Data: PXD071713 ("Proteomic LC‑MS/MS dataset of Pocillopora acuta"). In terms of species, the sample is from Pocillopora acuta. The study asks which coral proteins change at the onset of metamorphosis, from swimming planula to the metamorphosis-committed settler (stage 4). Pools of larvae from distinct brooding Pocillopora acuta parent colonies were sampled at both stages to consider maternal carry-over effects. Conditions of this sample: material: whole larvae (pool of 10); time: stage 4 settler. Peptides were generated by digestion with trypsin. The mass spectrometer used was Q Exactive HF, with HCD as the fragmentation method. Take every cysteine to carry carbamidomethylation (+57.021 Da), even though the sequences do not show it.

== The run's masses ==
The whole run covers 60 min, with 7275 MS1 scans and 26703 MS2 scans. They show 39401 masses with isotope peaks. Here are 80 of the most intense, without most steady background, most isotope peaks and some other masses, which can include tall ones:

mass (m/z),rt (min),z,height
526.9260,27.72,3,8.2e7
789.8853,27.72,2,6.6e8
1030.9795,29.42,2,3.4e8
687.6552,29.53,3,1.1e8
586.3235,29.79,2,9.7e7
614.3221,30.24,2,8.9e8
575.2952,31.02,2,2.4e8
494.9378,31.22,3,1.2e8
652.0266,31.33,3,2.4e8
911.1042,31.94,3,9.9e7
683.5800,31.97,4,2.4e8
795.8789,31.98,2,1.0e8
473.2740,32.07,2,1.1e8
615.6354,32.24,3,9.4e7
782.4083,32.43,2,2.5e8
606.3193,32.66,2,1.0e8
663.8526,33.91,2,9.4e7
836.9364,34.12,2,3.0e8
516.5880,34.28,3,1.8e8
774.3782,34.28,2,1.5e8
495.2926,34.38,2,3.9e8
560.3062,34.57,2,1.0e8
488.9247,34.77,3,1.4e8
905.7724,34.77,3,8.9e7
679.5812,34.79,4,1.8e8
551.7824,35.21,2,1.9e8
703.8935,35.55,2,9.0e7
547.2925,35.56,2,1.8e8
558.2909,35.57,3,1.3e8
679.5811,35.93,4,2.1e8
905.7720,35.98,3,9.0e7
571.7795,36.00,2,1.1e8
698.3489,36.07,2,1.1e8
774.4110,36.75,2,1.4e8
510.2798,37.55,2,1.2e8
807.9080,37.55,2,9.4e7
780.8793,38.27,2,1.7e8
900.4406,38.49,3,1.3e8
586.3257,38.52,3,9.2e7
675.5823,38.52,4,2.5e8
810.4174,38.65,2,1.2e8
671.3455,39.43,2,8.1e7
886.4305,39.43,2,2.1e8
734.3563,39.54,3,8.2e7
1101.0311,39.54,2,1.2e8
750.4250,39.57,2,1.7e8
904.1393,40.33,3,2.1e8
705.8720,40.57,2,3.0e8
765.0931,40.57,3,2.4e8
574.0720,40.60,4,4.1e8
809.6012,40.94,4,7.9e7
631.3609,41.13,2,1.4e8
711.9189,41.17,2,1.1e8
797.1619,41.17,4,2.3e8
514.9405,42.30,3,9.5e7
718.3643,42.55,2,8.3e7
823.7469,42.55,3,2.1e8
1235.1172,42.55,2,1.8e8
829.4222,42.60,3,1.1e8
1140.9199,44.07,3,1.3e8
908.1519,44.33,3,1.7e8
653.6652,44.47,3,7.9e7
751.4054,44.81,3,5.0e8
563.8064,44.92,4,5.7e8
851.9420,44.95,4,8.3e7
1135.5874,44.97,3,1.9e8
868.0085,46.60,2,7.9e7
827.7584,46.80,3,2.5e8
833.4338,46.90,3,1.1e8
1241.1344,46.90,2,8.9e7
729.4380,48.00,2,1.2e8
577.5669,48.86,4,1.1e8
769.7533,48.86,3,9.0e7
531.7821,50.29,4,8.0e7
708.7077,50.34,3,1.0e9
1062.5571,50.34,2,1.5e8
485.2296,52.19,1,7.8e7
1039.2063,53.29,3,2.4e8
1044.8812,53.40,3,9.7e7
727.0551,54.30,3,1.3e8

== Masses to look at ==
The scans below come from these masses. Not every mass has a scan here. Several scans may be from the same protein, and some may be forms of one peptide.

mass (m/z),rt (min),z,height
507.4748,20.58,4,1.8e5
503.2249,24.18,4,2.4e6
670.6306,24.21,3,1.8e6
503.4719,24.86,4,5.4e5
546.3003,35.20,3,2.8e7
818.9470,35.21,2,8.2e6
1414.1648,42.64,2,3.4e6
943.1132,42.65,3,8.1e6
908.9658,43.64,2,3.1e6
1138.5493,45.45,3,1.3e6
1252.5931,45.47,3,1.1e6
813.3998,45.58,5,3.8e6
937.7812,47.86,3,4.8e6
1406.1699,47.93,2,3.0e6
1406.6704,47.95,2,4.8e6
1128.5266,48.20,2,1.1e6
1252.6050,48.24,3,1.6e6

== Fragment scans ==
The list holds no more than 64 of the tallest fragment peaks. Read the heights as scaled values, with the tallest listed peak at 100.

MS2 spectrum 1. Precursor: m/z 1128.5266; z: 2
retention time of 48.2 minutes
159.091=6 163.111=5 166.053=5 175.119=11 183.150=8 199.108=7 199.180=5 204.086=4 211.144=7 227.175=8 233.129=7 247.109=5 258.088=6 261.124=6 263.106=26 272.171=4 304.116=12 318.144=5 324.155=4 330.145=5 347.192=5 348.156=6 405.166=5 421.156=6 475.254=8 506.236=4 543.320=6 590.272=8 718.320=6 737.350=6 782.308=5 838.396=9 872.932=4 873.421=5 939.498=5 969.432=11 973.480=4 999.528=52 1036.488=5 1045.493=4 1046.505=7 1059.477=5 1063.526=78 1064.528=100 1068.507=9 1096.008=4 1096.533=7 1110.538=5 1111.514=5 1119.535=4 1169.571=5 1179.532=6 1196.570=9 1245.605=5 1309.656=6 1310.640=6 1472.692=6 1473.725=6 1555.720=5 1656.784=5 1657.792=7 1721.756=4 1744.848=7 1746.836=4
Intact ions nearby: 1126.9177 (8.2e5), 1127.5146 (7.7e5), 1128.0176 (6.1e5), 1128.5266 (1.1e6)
Candidate sequences: {"YPSWTM[Oxidation]YIQVMTFDQAEK isolated at M+2": "90%"}
Peak assignments:
| m/z | ion |
|---|---|
| 159.091 | Imm-W |
| 233.129 | a2 |
| 261.124 | b2 |
| 330.145 | b3-H2O |
| 347.192 | y3 |
| 348.156 | b3 |
| 475.254 | y4 |
| 590.272 | y5 |
| 718.320 | b6-CH4SO |
| 737.350 | y6 |
| 782.308 | b6 |
| 838.396 | y7 |
| 969.432 | y8 |
| 1068.507 | y9 |
| 1179.532 | y10-NH3 |
| 1196.570 | y10 |
| 1309.656 | y11 |
| 1472.692 | y12 |

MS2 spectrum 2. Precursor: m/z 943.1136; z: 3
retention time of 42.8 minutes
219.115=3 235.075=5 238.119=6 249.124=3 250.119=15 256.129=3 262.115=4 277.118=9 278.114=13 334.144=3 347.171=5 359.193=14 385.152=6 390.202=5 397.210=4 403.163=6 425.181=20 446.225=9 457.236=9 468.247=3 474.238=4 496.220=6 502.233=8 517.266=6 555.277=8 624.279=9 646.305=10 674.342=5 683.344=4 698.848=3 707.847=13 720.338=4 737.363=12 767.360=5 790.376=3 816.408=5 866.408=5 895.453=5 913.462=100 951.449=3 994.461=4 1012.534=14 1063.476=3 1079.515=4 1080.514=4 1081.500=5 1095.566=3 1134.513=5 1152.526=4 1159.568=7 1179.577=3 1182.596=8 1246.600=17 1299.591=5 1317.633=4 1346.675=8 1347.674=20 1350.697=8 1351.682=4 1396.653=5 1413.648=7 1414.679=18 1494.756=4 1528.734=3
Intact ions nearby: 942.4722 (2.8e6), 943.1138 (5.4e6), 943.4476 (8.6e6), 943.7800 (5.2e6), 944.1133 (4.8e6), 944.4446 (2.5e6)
Candidate sequences: {"NYFAQIEQSAFNPASM[Oxidation]VPGIEASPDK": "99%"}
Peak assignments:
| m/z | ion |
|---|---|
| 219.115 | internal FA |
| 235.075 | internal SM[Oxidation] |
| 238.119 | internal PAS-H2O |
| 250.119 | a2 |
| 256.129 | internal PAS |
| 278.114 | b2 |
| 334.144 | internal SM[Oxidation]V |
| 347.171 | internal FAQ |
| 359.193 | y3 |
| 397.210 | internal PGIE |
| 403.163 | internal PASM[Oxidation] |
| 425.181 | b3 |
| 446.225 | y4 |
| 457.236 | y9++ |
| 468.247 | internal PGIEA |
| 496.220 | b4 |
| 502.233 | internal PASM[Oxidation]V |
| 517.266 | y5 |
| 555.277 | internal PGIEAS |
| 624.279 | b5 |
| 646.305 | y6 |
| 698.848 | y14-H2O++ |
| 707.847 | y14++ |
| 720.338 | b6-NH3 |
| 737.363 | b6 |
| 816.408 | y8 |
| 866.408 | b7 |
| 895.453 | y9-H2O |
| 913.462 | y9 |
| 994.461 | b8 |
| 1012.534 | y10 |
| 1063.476 | b9-H2O |
| 1081.500 | b9 |
| 1095.566 | y11-CH4SO |
| 1134.513 | b10-H2O |
| 1152.526 | b10 |
| 1159.568 | y11 |
| 1182.596 | y12-CH4SO |
| 1246.600 | y12 |
| 1299.591 | b11 |
| 1317.633 | y13 |
| 1350.697 | y14-CH4SO |
| 1413.648 | b12 |
| 1414.679 | y14 |
| 1528.734 | y15 |

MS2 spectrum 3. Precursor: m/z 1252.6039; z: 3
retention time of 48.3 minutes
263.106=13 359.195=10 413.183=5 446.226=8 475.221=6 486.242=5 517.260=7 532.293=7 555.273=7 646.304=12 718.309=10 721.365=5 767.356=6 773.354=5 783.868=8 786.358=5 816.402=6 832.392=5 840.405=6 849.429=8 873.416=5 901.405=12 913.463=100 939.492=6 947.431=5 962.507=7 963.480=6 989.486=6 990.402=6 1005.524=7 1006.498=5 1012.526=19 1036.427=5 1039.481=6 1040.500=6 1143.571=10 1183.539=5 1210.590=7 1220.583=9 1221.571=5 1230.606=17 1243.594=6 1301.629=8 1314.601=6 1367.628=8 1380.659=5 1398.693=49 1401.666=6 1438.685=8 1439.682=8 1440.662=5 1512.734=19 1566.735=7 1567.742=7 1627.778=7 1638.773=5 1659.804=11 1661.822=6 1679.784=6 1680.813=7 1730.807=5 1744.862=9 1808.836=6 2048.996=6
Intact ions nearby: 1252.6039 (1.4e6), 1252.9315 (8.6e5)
Candidate sequences: {"M[Oxidation]VLDENPKNYFAQIEQSAFNPASMVPGIEASPDK isolated at M+2": "98%"}
Peak assignments:
| m/z | ion |
|---|---|
| 359.195 | y3 |
| 446.226 | y4 |
| 475.221 | b4 |
| 517.260 | y5 |
| 555.273 | internal PGIEAS |
| 646.304 | y6 |
| 718.309 | b6 |
| 721.365 | internal PKNYFA |
| 783.868 | b13++ |
| 816.402 | y8 |
| 840.405 | b14++ |
| 913.463 | y9 |
| 1012.526 | y10 |
| 1039.481 | b9-H2O |
| 1143.571 | y11 |
| 1220.583 | b10 |
| 1230.606 | y12 |
| 1301.629 | y13 |
| 1367.628 | b11 |
| 1380.659 | y14-H2O |
| 1398.693 | y14 |
| 1438.685 | b12 |
| 1439.682 | b12 isotope |
| 1512.734 | y15 |
| 1566.735 | b13 |
| 1567.742 | b13 isotope |
| 1659.804 | y16 |
| 1661.822 | b14-H2O |
| 1679.784 | b14 |
| 1744.862 | b15-CH4SO |
| 1808.836 | b15 |

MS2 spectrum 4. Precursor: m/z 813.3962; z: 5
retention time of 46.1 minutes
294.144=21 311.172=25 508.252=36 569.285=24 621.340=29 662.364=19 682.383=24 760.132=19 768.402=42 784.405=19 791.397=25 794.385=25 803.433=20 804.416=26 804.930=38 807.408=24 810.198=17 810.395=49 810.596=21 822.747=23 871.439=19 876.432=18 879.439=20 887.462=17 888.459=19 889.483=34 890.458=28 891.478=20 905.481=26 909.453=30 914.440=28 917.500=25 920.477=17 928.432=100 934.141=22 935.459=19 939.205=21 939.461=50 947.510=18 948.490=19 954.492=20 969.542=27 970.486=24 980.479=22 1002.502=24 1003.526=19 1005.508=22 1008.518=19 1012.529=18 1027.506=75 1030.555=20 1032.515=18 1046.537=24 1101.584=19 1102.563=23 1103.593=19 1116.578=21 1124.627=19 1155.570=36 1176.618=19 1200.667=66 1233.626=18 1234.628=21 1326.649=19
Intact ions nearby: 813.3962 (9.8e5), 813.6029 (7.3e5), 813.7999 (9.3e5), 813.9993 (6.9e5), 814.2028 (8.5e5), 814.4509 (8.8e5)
Candidate sequences: {"NPVTHLKDPDM[Oxidation]FWDFITLRPETTHQVCFLFADR": "90%"}
Peak assignments:
| m/z | ion |
|---|---|
| 294.144 | b3-NH3 |
| 311.172 | b3 |
| 508.252 | y4 |
| 569.285 | y9-H2O++ |
| 621.340 | y5 |
| 662.364 | b6 |
| 768.402 | y6 |
| 784.405 | y19+++ |
| 822.747 | y20+++ |
| 887.462 | b8-H2O |
| 888.459 | b8-NH3 |
| 905.481 | b8 |
| 928.432 | y7 |
| 1027.506 | y8 |
| 1102.563 | y18++ |
| 1155.570 | y9 |
| 1233.626 | y20++ |
| 1326.649 | y21++ |

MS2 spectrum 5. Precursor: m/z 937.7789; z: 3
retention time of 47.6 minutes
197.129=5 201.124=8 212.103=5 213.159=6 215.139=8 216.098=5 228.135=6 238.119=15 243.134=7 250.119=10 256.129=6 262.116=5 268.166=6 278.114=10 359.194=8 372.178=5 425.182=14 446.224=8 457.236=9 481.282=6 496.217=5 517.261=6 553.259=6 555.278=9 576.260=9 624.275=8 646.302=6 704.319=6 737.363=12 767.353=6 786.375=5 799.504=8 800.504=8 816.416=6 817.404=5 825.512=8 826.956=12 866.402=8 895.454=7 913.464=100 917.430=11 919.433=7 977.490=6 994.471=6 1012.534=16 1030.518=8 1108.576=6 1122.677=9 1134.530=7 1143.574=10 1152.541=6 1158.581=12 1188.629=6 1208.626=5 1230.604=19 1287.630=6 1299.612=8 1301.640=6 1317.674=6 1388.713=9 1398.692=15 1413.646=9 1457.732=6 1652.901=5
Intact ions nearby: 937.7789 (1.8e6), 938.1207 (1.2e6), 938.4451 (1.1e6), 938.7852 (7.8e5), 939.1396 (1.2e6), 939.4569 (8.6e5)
Compared with scan 2, this peptide measures about 16.00 Da lighter. Recurring here: scan 2's y3, y4, y5, y6, y8, y9, y9++ and y10. Moved by the same mass: that scan's y11 to 1143.574, y12 to 1230.604, y13 to 1301.640, y14 to 1398.692.
Candidate sequences: {"NYFAQIEQSAFNPASMVPGIEASPDK": "75%", "NYFAQIEQSAFNPAAM[Oxidation]VPGIEASPDK": "20%"}
The fragments do not clearly separate these candidates.
Peak assignments (best match):
| m/z | ion |
|---|---|
| 197.129 | internal VP |
| 212.103 | internal NP |
| 215.139 | internal IE-CO |
| 216.098 | internal QS |
| 238.119 | internal PAS-H2O |
| 243.134 | internal IE |
| 250.119 | a2 |
| 256.129 | internal PAS |
| 268.166 | internal PGI |
| 278.114 | b2 |
| 359.194 | y3 |
| 425.182 | b3 |
| 446.224 | y4 |
| 457.236 | y9++ |
| 496.217 | b4 |
| 517.261 | y5 |
| 555.278 | internal PGIEAS |
| 624.275 | b5 |
| 646.302 | y6 |
| 737.363 | b6 |
| 816.416 | y8 |
| 866.402 | b7 |
| 895.454 | y9-H2O |
| 913.464 | y9 |
| 994.471 | b8 |
| 1012.534 | y10 |
| 1134.530 | b10-H2O |
| 1143.574 | y11 |
| 1152.541 | b10 |
| 1158.581 | y22++ |
| 1230.604 | y12 |
| 1299.612 | b11 |
| 1301.640 | y13 |
| 1398.692 | y14 |
| 1413.646 | b12 |

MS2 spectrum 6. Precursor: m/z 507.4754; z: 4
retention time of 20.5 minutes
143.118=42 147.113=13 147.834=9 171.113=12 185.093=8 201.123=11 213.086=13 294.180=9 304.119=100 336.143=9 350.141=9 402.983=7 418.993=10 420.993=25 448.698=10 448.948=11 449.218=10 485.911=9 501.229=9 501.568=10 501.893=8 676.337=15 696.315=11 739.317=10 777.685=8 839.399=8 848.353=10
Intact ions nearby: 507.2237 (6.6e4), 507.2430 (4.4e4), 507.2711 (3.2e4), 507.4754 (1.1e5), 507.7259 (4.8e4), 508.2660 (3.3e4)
Candidate sequences: {"GIPDGYEHM[Oxidation]NGYGSHTFK isolated at M+1": "80%"}
Peak assignments:
| m/z | ion |
|---|---|
| 143.118 | a2 |
| 147.113 | y1 |
| 171.113 | b2 |
| 294.180 | y2 |
| 676.337 | y6 |
| 839.399 | y7 |

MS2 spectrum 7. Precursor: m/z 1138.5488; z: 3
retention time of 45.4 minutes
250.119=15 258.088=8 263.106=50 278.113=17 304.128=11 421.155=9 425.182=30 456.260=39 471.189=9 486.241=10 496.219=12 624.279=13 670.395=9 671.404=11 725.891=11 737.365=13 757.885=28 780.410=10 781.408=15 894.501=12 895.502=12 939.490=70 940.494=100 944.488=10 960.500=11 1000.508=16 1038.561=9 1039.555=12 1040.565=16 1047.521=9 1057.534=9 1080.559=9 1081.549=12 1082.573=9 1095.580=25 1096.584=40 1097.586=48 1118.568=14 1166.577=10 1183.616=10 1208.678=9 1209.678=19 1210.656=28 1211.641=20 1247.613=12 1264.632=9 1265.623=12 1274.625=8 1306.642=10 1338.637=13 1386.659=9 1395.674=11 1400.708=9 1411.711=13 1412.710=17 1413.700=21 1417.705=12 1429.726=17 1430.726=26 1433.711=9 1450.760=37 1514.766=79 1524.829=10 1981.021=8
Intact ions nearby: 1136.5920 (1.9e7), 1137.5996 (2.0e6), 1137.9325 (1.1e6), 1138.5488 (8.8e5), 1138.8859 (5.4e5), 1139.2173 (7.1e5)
Candidate sequences: {"NYFAQIEQSAFNPASMVPGIEASPDKM[Oxidation]LQGR isolated at M+1": "85%"}
Peak assignments:
| m/z | ion |
|---|---|
| 250.119 | a2 |
| 278.113 | b2 |
| 425.182 | b3 |
| 456.260 | y4-NH3 |
| 486.241 | internal PASMV |
| 496.219 | b4 |
| 624.279 | b5 |
| 725.891 | y14-CH4SO++ |
| 737.365 | b6 |
| 757.885 | y14++ |
| 960.500 | y8 |
| 1000.508 | y19++ |
| 1047.521 | y9 |
| 1057.534 | y20++ |
| 1118.568 | y10 |
| 1166.577 | y22++ |
| 1183.616 | y11-CH4SO |
| 1247.613 | y11 |
| 1265.623 | y24-NH3++ |
| 1306.642 | y25-CH4SO++ |
| 1338.637 | y25++ |
| 1386.659 | y26-NH3++ |
| 1400.708 | y13-NH3 |
| 1417.705 | y13 |
| 1450.760 | y14-CH4SO |
| 1514.766 | y14 |

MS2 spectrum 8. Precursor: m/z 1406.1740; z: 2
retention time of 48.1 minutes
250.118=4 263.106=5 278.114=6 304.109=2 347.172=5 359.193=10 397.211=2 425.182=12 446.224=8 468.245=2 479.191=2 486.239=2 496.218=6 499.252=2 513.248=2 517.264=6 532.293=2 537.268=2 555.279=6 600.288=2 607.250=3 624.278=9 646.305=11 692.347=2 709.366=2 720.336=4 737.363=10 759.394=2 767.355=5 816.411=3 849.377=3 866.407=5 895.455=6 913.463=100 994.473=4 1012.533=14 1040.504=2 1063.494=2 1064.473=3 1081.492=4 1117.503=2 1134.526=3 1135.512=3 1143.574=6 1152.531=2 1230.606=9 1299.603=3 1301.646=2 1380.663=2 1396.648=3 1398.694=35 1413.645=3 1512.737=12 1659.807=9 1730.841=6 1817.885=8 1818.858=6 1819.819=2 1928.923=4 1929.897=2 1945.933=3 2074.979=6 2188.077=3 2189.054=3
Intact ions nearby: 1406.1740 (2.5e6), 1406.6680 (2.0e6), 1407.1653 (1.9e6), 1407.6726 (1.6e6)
Compared with scan 2, the neutral mass is about 15.99 Da lighter. The peaks in common include that scan's b12, y3, y4, y5, y6, y8, y9 and y10. Shifted by that mass: that scan's y11 to 1143.574, y12 to 1230.606, y13 to 1301.646, y14 to 1398.694, y15 to 1512.737.
Candidate sequences: {"NYFAQIEQSAFNPASMVPGIEASPDK": "85%", "NYFAQIEQSAFNPAAM[Oxidation]VPGIEASPDK": "15%"}
The fragments do not clearly separate these candidates.
Peak assignments (best match):
| m/z | ion |
|---|---|
| 250.118 | a2 |
| 278.114 | b2 |
| 347.172 | internal FAQ |
| 359.193 | y3 |
| 397.211 | internal PGIE |
| 425.182 | b3 |
| 446.224 | y4 |
| 468.245 | internal PGIEA |
| 479.191 | b4-NH3 |
| 486.239 | internal PASMV |
| 496.218 | b4 |
| 499.252 | y5-H2O |
| 517.264 | y5 |
| 555.279 | internal PGIEAS |
| 607.250 | b5-NH3 |
| 624.278 | b5 |
| 646.305 | y6 |
| 709.366 | a6 |
| 720.336 | b6-NH3 |
| 737.363 | b6 |
| 759.394 | y7 |
| 816.411 | y8 |
| 849.377 | b7-NH3 |
| 866.407 | b7 |
| 895.455 | y9-H2O |
| 913.463 | y9 |
| 994.473 | b8 |
| 1012.533 | y10 |
| 1063.494 | b9-H2O |
| 1064.473 | b9-NH3 |
| 1081.492 | b9 |
| 1134.526 | b10-H2O |
| 1135.512 | b10-NH3 |
| 1143.574 | y11 |
| 1152.531 | b10 |
| 1230.606 | y12 |
| 1299.603 | b11 |
| 1301.646 | y13 |
| 1398.694 | y14 |
| 1413.645 | b12 |
| 1512.737 | y15 |
| 1659.807 | y16 |
| 1730.841 | y17 |
| 1817.885 | y18 |
| 1928.923 | y19-NH3 |
| 1945.933 | y19 |
| 2074.979 | y20 |
| 2188.077 | y21 |

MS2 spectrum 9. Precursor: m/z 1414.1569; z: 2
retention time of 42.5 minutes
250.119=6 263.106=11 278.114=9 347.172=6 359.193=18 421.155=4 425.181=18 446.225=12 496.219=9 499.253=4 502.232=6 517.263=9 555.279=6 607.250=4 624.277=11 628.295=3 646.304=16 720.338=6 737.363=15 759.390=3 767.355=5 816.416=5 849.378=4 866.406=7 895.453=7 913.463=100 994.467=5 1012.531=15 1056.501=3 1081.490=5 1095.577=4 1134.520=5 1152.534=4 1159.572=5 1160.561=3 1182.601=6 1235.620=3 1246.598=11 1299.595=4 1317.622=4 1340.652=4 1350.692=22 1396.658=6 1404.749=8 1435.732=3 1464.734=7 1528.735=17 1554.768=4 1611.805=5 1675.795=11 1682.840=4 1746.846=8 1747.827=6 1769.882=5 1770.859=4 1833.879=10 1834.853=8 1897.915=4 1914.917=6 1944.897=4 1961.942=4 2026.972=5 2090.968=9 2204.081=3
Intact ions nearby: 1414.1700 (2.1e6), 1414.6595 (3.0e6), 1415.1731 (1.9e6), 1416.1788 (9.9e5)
Same neutral mass as scan 2, in a different charge state and at about the same time. The peaks in common include that scan's y6, y8, y9, y10, y11, y12, y13 and y15.
Candidate sequences: {"NYFAQIEQSAFNPASM[Oxidation]VPGIEASPDK": "90%"}
Peak assignments:
| m/z | ion |
|---|---|
| 250.119 | a2 |
| 278.114 | b2 |
| 347.172 | internal FAQ |
| 359.193 | y3 |
| 425.181 | b3 |
| 446.225 | y4 |
| 496.219 | b4 |
| 499.253 | y5-H2O |
| 502.232 | internal PASM[Oxidation]V |
| 517.263 | y5 |
| 555.279 | internal PGIEAS |
| 607.250 | b5-NH3 |
| 624.277 | b5 |
| 628.295 | y6-H2O |
| 646.304 | y6 |
| 720.338 | b6-NH3 |
| 737.363 | b6 |
| 759.390 | y7 |
| 816.416 | y8 |
| 849.378 | b7-NH3 |
| 866.406 | b7 |
| 895.453 | y9-H2O |
| 913.463 | y9 |
| 994.467 | b8 |
| 1012.531 | y10 |
| 1081.490 | b9 |
| 1134.520 | b10-H2O |
| 1152.534 | b10 |
| 1159.572 | y11 |
| 1182.601 | y12-CH4SO |
| 1246.598 | y12 |
| 1299.595 | b11 |
| 1317.622 | y13 |
| 1350.692 | y14-CH4SO |
| 1464.734 | y15-CH4SO |
| 1528.735 | y15 |
| 1611.805 | y16-CH4SO |
| 1675.795 | y16 |
| 1682.840 | y17-CH4SO |
| 1746.846 | y17 |
| 1769.882 | y18-CH4SO |
| 1833.879 | y18 |
| 1944.897 | y19-NH3 |
| 1961.942 | y19 |
| 2026.972 | y20-CH4SO |
| 2090.968 | y20 |
| 2204.081 | y21 |

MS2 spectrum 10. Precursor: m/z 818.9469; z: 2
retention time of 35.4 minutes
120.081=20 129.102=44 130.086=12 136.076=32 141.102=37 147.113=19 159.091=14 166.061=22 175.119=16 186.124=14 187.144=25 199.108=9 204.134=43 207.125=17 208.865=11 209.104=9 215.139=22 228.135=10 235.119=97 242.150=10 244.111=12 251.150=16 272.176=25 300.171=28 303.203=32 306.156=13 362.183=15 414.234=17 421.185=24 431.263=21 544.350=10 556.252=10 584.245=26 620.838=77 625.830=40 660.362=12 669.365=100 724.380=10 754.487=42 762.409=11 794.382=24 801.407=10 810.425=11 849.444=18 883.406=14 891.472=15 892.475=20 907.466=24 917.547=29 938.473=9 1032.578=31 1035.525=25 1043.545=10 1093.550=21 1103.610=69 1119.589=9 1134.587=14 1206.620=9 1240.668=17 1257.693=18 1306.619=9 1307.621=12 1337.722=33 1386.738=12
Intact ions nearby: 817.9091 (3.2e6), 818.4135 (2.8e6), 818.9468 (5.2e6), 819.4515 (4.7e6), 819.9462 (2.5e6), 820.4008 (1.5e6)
Candidate sequences: {"IWPHADYPLIQVGK": "99%"}
Peak assignments:
| m/z | ion |
|---|---|
| 129.102 | y1-H2O |
| 130.086 | y1-NH3 |
| 136.076 | Imm-Y |
| 147.113 | y1 |
| 159.091 | Imm-W |
| 186.124 | y2-H2O |
| 204.134 | y2 |
| 207.125 | internal PH-CO |
| 209.104 | internal HA |
| 228.135 | internal QV |
| 235.119 | internal PH |
| 242.150 | internal IQ |
| 272.176 | a2 |
| 300.171 | b2 |
| 303.203 | y3 |
| 306.156 | internal PHA |
| 414.234 | y4-NH3 |
| 421.185 | internal PHAD |
| 431.263 | y4 |
| 544.350 | y5 |
| 584.245 | internal PHADY |
| 620.838 | y11++ |
| 660.362 | y12-H2O++ |
| 669.365 | y12++ |
| 754.487 | y7 |
| 762.409 | y13++ |
| 883.406 | b7 |
| 917.547 | y8 |
| 1032.578 | y9 |
| 1093.550 | b9 |
| 1103.610 | y10 |
| 1240.668 | y11 |
| 1337.722 | y12 |

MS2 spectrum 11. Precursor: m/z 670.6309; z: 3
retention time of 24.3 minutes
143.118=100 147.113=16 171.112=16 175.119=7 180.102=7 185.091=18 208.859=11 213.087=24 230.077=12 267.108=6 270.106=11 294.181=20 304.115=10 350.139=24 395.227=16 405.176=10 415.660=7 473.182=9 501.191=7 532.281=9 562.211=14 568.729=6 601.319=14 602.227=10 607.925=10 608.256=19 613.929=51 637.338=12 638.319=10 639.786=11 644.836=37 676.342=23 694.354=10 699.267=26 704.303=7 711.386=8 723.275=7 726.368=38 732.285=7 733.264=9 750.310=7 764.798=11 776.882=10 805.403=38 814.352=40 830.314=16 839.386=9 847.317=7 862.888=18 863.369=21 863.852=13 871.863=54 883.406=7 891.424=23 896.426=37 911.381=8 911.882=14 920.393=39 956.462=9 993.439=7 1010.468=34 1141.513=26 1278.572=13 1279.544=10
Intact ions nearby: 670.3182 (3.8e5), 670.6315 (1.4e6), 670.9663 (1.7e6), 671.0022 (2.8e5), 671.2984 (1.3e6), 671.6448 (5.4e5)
Candidate sequences: {"GIPDGYEHMNGYGSHTFK": "99%"}
Peak assignments:
| m/z | ion |
|---|---|
| 143.118 | a2 |
| 147.113 | y1 |
| 171.112 | b2 |
| 185.091 | internal PD-CO |
| 213.087 | internal PD |
| 267.108 | internal EH |
| 270.106 | internal PDG |
| 294.181 | y2 |
| 395.227 | y3 |
| 532.281 | y4 |
| 562.211 | internal PDGYE |
| 613.929 | y16+++ |
| 639.786 | y11++ |
| 676.342 | y6 |
| 704.303 | y12++ |
| 814.352 | y14++ |
| 871.863 | y15++ |
| 896.426 | y8 |
| 911.381 | y16-H2O++ |
| 911.882 | y16-NH3++ |
| 920.393 | y16++ |
| 993.439 | y9-NH3 |
| 1010.468 | y9 |
| 1141.513 | y10 |
| 1278.572 | y11 |

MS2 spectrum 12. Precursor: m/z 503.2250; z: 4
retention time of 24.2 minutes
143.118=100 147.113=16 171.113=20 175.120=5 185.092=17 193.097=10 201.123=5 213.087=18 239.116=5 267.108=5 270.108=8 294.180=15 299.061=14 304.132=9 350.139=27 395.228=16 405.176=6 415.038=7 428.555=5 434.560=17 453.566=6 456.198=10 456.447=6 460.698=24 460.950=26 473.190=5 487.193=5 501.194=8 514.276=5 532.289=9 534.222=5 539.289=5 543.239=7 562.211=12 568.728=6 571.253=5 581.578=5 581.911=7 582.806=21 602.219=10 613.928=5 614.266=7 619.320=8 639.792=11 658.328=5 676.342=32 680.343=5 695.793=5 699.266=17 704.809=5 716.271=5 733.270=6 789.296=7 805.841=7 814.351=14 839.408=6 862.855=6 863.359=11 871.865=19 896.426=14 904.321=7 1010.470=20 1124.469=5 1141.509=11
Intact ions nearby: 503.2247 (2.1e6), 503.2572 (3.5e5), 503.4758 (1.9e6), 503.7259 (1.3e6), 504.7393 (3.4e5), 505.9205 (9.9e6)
Same neutral mass as scan 11, in a different charge state and at about the same time. Shared peaks include scan 11's y6, y8, y9, y10, y11++, y14++, y15++ and y16+++.
Candidate sequences: {"GIPDGYEHMNGYGSHTFK": "99%"}
Peak assignments:
| m/z | ion |
|---|---|
| 143.118 | a2 |
| 147.113 | y1 |
| 171.113 | b2 |
| 185.092 | internal PD-CO |
| 213.087 | internal PD |
| 239.116 | internal HT |
| 267.108 | internal EH |
| 270.108 | internal PDG |
| 294.180 | y2 |
| 395.228 | y3 |
| 460.698 | y16++++ |
| 460.950 | y16++++ isotope |
| 487.193 | internal GYEH |
| 514.276 | y4-H2O |
| 532.289 | y4 |
| 543.239 | y14+++ |
| 562.211 | internal PDGYE |
| 571.253 | y10++ |
| 581.578 | y15+++ |
| 581.911 | y15+++ isotope |
| 613.928 | y16+++ |
| 614.266 | y16+++ isotope |
| 619.320 | y5 |
| 639.792 | y11++ |
| 658.328 | y6-H2O |
| 676.342 | y6 |
| 695.793 | y12-NH3++ |
| 805.841 | y14-NH3++ |
| 814.351 | y14++ |
| 839.408 | y7 |
| 862.855 | y15-H2O++ |
| 863.359 | y15-NH3++ |
| 871.865 | y15++ |
| 896.426 | y8 |
| 1010.470 | y9 |
| 1141.509 | y10 |

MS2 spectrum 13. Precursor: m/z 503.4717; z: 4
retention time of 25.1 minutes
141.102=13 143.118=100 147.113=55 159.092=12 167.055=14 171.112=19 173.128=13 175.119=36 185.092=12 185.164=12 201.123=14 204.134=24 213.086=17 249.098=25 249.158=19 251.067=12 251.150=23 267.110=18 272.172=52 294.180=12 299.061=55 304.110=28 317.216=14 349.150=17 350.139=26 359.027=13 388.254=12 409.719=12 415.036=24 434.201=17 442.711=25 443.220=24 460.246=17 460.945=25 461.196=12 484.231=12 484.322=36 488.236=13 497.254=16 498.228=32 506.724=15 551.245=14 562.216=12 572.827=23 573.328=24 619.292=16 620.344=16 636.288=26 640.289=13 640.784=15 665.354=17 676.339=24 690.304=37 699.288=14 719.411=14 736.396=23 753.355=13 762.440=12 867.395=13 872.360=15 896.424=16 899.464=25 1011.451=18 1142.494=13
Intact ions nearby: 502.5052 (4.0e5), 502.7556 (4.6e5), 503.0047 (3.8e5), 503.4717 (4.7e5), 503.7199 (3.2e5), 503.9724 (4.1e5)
Against scan 12, the neutral mass is about 0.99 Da heavier. The peaks in common include that scan's b2, y1, y2, y6 and y8. Shifted by that mass, divided by the ion's charge: scan 12's y9 to 1011.451, y10 to 1142.494, y15++ to 872.360, y16++++ to 460.945.
Candidate sequences: {"GIPDGYEHMN[Deamidated]GYGSHTFK": "98%"}
Peak assignments:
| m/z | ion |
|---|---|
| 143.118 | a2 |
| 147.113 | y1 |
| 171.112 | b2 |
| 294.180 | y2 |
| 460.945 | y16++++ |
| 461.196 | y16++++ isotope |
| 562.216 | internal PDGYE |
| 676.339 | y6 |
| 872.360 | y15++ |
| 896.424 | y8 |
| 1011.451 | y9 |
| 1142.494 | y10 |

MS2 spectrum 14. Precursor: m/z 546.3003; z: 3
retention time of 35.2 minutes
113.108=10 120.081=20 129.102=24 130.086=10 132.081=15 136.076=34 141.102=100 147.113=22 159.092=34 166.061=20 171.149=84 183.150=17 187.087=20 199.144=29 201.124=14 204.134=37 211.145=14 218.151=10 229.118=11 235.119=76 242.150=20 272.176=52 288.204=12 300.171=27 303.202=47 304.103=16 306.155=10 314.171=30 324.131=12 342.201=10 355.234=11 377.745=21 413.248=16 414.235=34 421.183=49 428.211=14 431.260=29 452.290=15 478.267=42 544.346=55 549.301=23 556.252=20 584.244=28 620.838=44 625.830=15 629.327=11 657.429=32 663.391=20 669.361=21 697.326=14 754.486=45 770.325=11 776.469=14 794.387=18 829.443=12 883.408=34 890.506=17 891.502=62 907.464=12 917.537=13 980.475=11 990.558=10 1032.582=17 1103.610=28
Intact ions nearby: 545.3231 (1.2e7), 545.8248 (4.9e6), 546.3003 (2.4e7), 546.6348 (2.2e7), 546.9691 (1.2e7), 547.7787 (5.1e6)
The same neutral mass as scan 10, at another charge and at about the same time. Recurring here: scan 10's y4, y5, y7, y8, y9, y10, y11++ and y12++.
Candidate sequences: {"IWPHADYPLIQVGK": "99%"}
Peak assignments:
| m/z | ion |
|---|---|
| 129.102 | y1-H2O |
| 130.086 | y1-NH3 |
| 136.076 | Imm-Y |
| 147.113 | y1 |
| 159.092 | Imm-W |
| 204.134 | y2 |
| 272.176 | a2 |
| 300.171 | b2 |
| 303.202 | y3 |
| 306.155 | internal PHA |
| 324.131 | internal HAD |
| 355.234 | internal LIQ |
| 377.745 | y7++ |
| 413.248 | y4-H2O |
| 414.235 | y4-NH3 |
| 421.183 | internal PHAD |
| 431.260 | y4 |
| 452.290 | internal PLIQ |
| 544.346 | y5 |
| 584.244 | internal PHADY |
| 620.838 | y11++ |
| 657.429 | y6 |
| 669.361 | y12++ |
| 754.486 | y7 |
| 883.408 | b7 |
| 917.537 | y8 |
| 1032.582 | y9 |
| 1103.610 | y10 |

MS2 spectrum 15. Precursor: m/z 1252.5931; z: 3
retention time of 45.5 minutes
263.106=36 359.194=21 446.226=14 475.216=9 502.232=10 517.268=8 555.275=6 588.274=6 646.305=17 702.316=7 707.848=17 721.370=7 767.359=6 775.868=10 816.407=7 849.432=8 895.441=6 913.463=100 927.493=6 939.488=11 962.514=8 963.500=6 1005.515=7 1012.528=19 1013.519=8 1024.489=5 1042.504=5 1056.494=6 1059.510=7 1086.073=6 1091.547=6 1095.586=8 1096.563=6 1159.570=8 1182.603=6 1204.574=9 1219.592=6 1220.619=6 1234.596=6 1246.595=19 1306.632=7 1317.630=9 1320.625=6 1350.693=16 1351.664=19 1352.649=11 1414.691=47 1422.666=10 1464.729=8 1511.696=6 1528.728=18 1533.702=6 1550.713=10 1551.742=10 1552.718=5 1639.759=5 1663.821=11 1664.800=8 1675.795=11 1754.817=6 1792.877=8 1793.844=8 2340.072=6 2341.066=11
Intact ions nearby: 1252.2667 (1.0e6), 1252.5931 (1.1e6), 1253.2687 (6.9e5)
Candidate sequences: {"MVLDENPKNYFAQIEQSAFNPASM[Oxidation]VPGIEASPDK isolated at M+2": "55%", "MVLDENPKNYFAQIEQ[Deamidated]SAFNPASM[Oxidation]VPGIEASPDK isolated at M+1": "30%", "MVLDENPKNYFAQ[Deamidated]IEQSAFNPASM[Oxidation]VPGIEASPDK isolated at M+1": "10%"}
The extra dalton could be deamidation or an isotope peak.
Peak assignments (best match):
| m/z | ion |
|---|---|
| 359.194 | y3 |
| 446.226 | y4 |
| 502.232 | internal PASM[Oxidation]V |
| 517.268 | y5 |
| 555.275 | internal PGIEAS |
| 588.274 | b5 |
| 646.305 | y6 |
| 702.316 | b6 |
| 707.848 | y14++ |
| 721.370 | internal PKNYFA |
| 767.359 | b13-NH3++ |
| 775.868 | b13++ |
| 816.407 | y8 |
| 895.441 | y9-H2O |
| 913.463 | y9 |
| 1012.528 | y10 |
| 1024.489 | b9-NH3 |
| 1159.570 | y11 |
| 1182.603 | y12-CH4SO |
| 1204.574 | b10 |
| 1246.595 | y12 |
| 1317.630 | y13 |
| 1350.693 | y14-CH4SO |
| 1414.691 | y14 |
| 1422.666 | b12 |
| 1464.729 | y15-CH4SO |
| 1511.696 | y15-NH3 |
| 1528.728 | y15 |
| 1533.702 | b13-NH3 |
| 1550.713 | b13 |
| 1639.759 | y30-NH3++ |
| 1663.821 | b14 |
| 1675.795 | y16 |
| 1792.877 | b15 |
| 2340.072 | b20 |
| 2341.066 | b20 isotope |

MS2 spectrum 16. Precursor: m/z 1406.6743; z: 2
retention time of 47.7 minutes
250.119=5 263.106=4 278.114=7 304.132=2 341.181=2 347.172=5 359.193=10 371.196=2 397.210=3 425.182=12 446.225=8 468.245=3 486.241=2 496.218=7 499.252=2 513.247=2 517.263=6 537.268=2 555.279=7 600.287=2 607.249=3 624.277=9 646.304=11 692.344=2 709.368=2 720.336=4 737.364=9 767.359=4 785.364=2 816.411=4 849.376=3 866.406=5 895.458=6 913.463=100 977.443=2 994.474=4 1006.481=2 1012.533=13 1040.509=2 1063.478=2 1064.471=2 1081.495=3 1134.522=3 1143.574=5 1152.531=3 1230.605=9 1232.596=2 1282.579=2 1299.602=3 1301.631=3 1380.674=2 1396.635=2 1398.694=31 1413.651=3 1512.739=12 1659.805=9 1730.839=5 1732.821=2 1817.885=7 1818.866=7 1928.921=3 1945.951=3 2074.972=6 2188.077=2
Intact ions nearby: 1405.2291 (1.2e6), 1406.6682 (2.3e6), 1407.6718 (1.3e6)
Candidate sequences: {"NYFAQIEQSAFNPASMVPGIEASPDK isolated at M+1": "98%"}
Peak assignments:
| m/z | ion |
|---|---|
| 250.119 | a2 |
| 278.114 | b2 |
| 341.181 | y3-H2O |
| 347.172 | internal FAQ |
| 359.193 | y3 |
| 371.196 | internal QIE |
| 397.210 | internal PGIE |
| 425.182 | b3 |
| 446.225 | y4 |
| 468.245 | internal PGIEA |
| 486.241 | internal PASMV |
| 496.218 | b4 |
| 499.252 | y5-H2O |
| 517.263 | y5 |
| 555.279 | internal PGIEAS |
| 607.249 | b5-NH3 |
| 624.277 | b5 |
| 646.304 | y6 |
| 709.368 | a6 |
| 720.336 | b6-NH3 |
| 737.364 | b6 |
| 816.411 | y8 |
| 849.376 | b7-NH3 |
| 866.406 | b7 |
| 895.458 | y9-H2O |
| 913.463 | y9 |
| 977.443 | b8-NH3 |
| 994.474 | b8 |
| 1012.533 | y10 |
| 1063.478 | b9-H2O |
| 1064.471 | b9-NH3 |
| 1081.495 | b9 |
| 1134.522 | b10-H2O |
| 1143.574 | y11 |
| 1152.531 | b10 |
| 1230.605 | y12 |
| 1282.579 | b11-NH3 |
| 1299.602 | b11 |
| 1301.631 | y13 |
| 1380.674 | y14-H2O |
| 1398.694 | y14 |
| 1413.651 | b12 |
| 1512.739 | y15 |
| 1659.805 | y16 |
| 1730.839 | y17 |
| 1817.885 | y18 |
| 1928.921 | y19-NH3 |
| 1945.951 | y19 |
| 2074.972 | y20 |
| 2188.077 | y21 |

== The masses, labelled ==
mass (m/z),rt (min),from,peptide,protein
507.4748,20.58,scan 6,GIPDGYEHM[Oxidation]NGYGSHTFK isolated at M+1 (uncertain),"Catalase (A0A3M6TQ00), if the peptide is right"
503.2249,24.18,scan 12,GIPDGYEHMNGYGSHTFK,Catalase (A0A3M6TQ00)
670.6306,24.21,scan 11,GIPDGYEHMNGYGSHTFK,Catalase (A0A3M6TQ00)
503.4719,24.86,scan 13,GIPDGYEHMN[Deamidated]GYGSHTFK,Catalase (A0A3M6TQ00)
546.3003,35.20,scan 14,IWPHADYPLIQVGK,Catalase (A0A3M6TQ00)
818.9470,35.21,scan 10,IWPHADYPLIQVGK,Catalase (A0A3M6TQ00)
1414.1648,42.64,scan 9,NYFAQIEQSAFNPASM[Oxidation]VPGIEASPDK,Catalase (A0A3M6TQ00)
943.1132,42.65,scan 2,NYFAQIEQSAFNPASM[Oxidation]VPGIEASPDK,Catalase (A0A3M6TQ00)
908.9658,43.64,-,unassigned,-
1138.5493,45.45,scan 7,NYFAQIEQSAFNPASMVPGIEASPDKM[Oxidation]LQGR isolated at M+1,Catalase (A0A3M6TQ00)
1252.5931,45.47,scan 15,MVLDENPKNYFAQIEQSAFNPASM[Oxidation]VPGIEASPDK isolated at M+2 (uncertain),Catalase (A0A3M6TQ00)
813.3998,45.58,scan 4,NPVTHLKDPDM[Oxidation]FWDFITLRPETTHQVCFLFADR,Catalase (A0A3M6TQ00)
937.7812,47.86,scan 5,NYFAQIEQSAFNPASMVPGIEASPDK (uncertain),"Catalase (A0A3M6TQ00), if the peptide is right"
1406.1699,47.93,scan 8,NYFAQIEQSAFNPASMVPGIEASPDK,Catalase (A0A3M6TQ00)
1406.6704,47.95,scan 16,NYFAQIEQSAFNPASMVPGIEASPDK isolated at M+1,Catalase (A0A3M6TQ00)
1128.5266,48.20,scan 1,YPSWTM[Oxidation]YIQVMTFDQAEK isolated at M+2,Catalase (A0A3M6TQ00)
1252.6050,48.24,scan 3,M[Oxidation]VLDENPKNYFAQIEQSAFNPASMVPGIEASPDK isolated at M+2,Catalase (A0A3M6TQ00)

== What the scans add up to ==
- Scans 1, 2, 3, 4, 7, 8, 9, 10, 11, 12, 13, 14, 15 and 16: 7 peptides of Catalase (pdam_00001882, A0A3M6TQ00, Pocillopora damicornis). These scans cover residues 191-241, 294-311 and 322-374 of its 540 residues. Scans 5 and 6 may belong here too.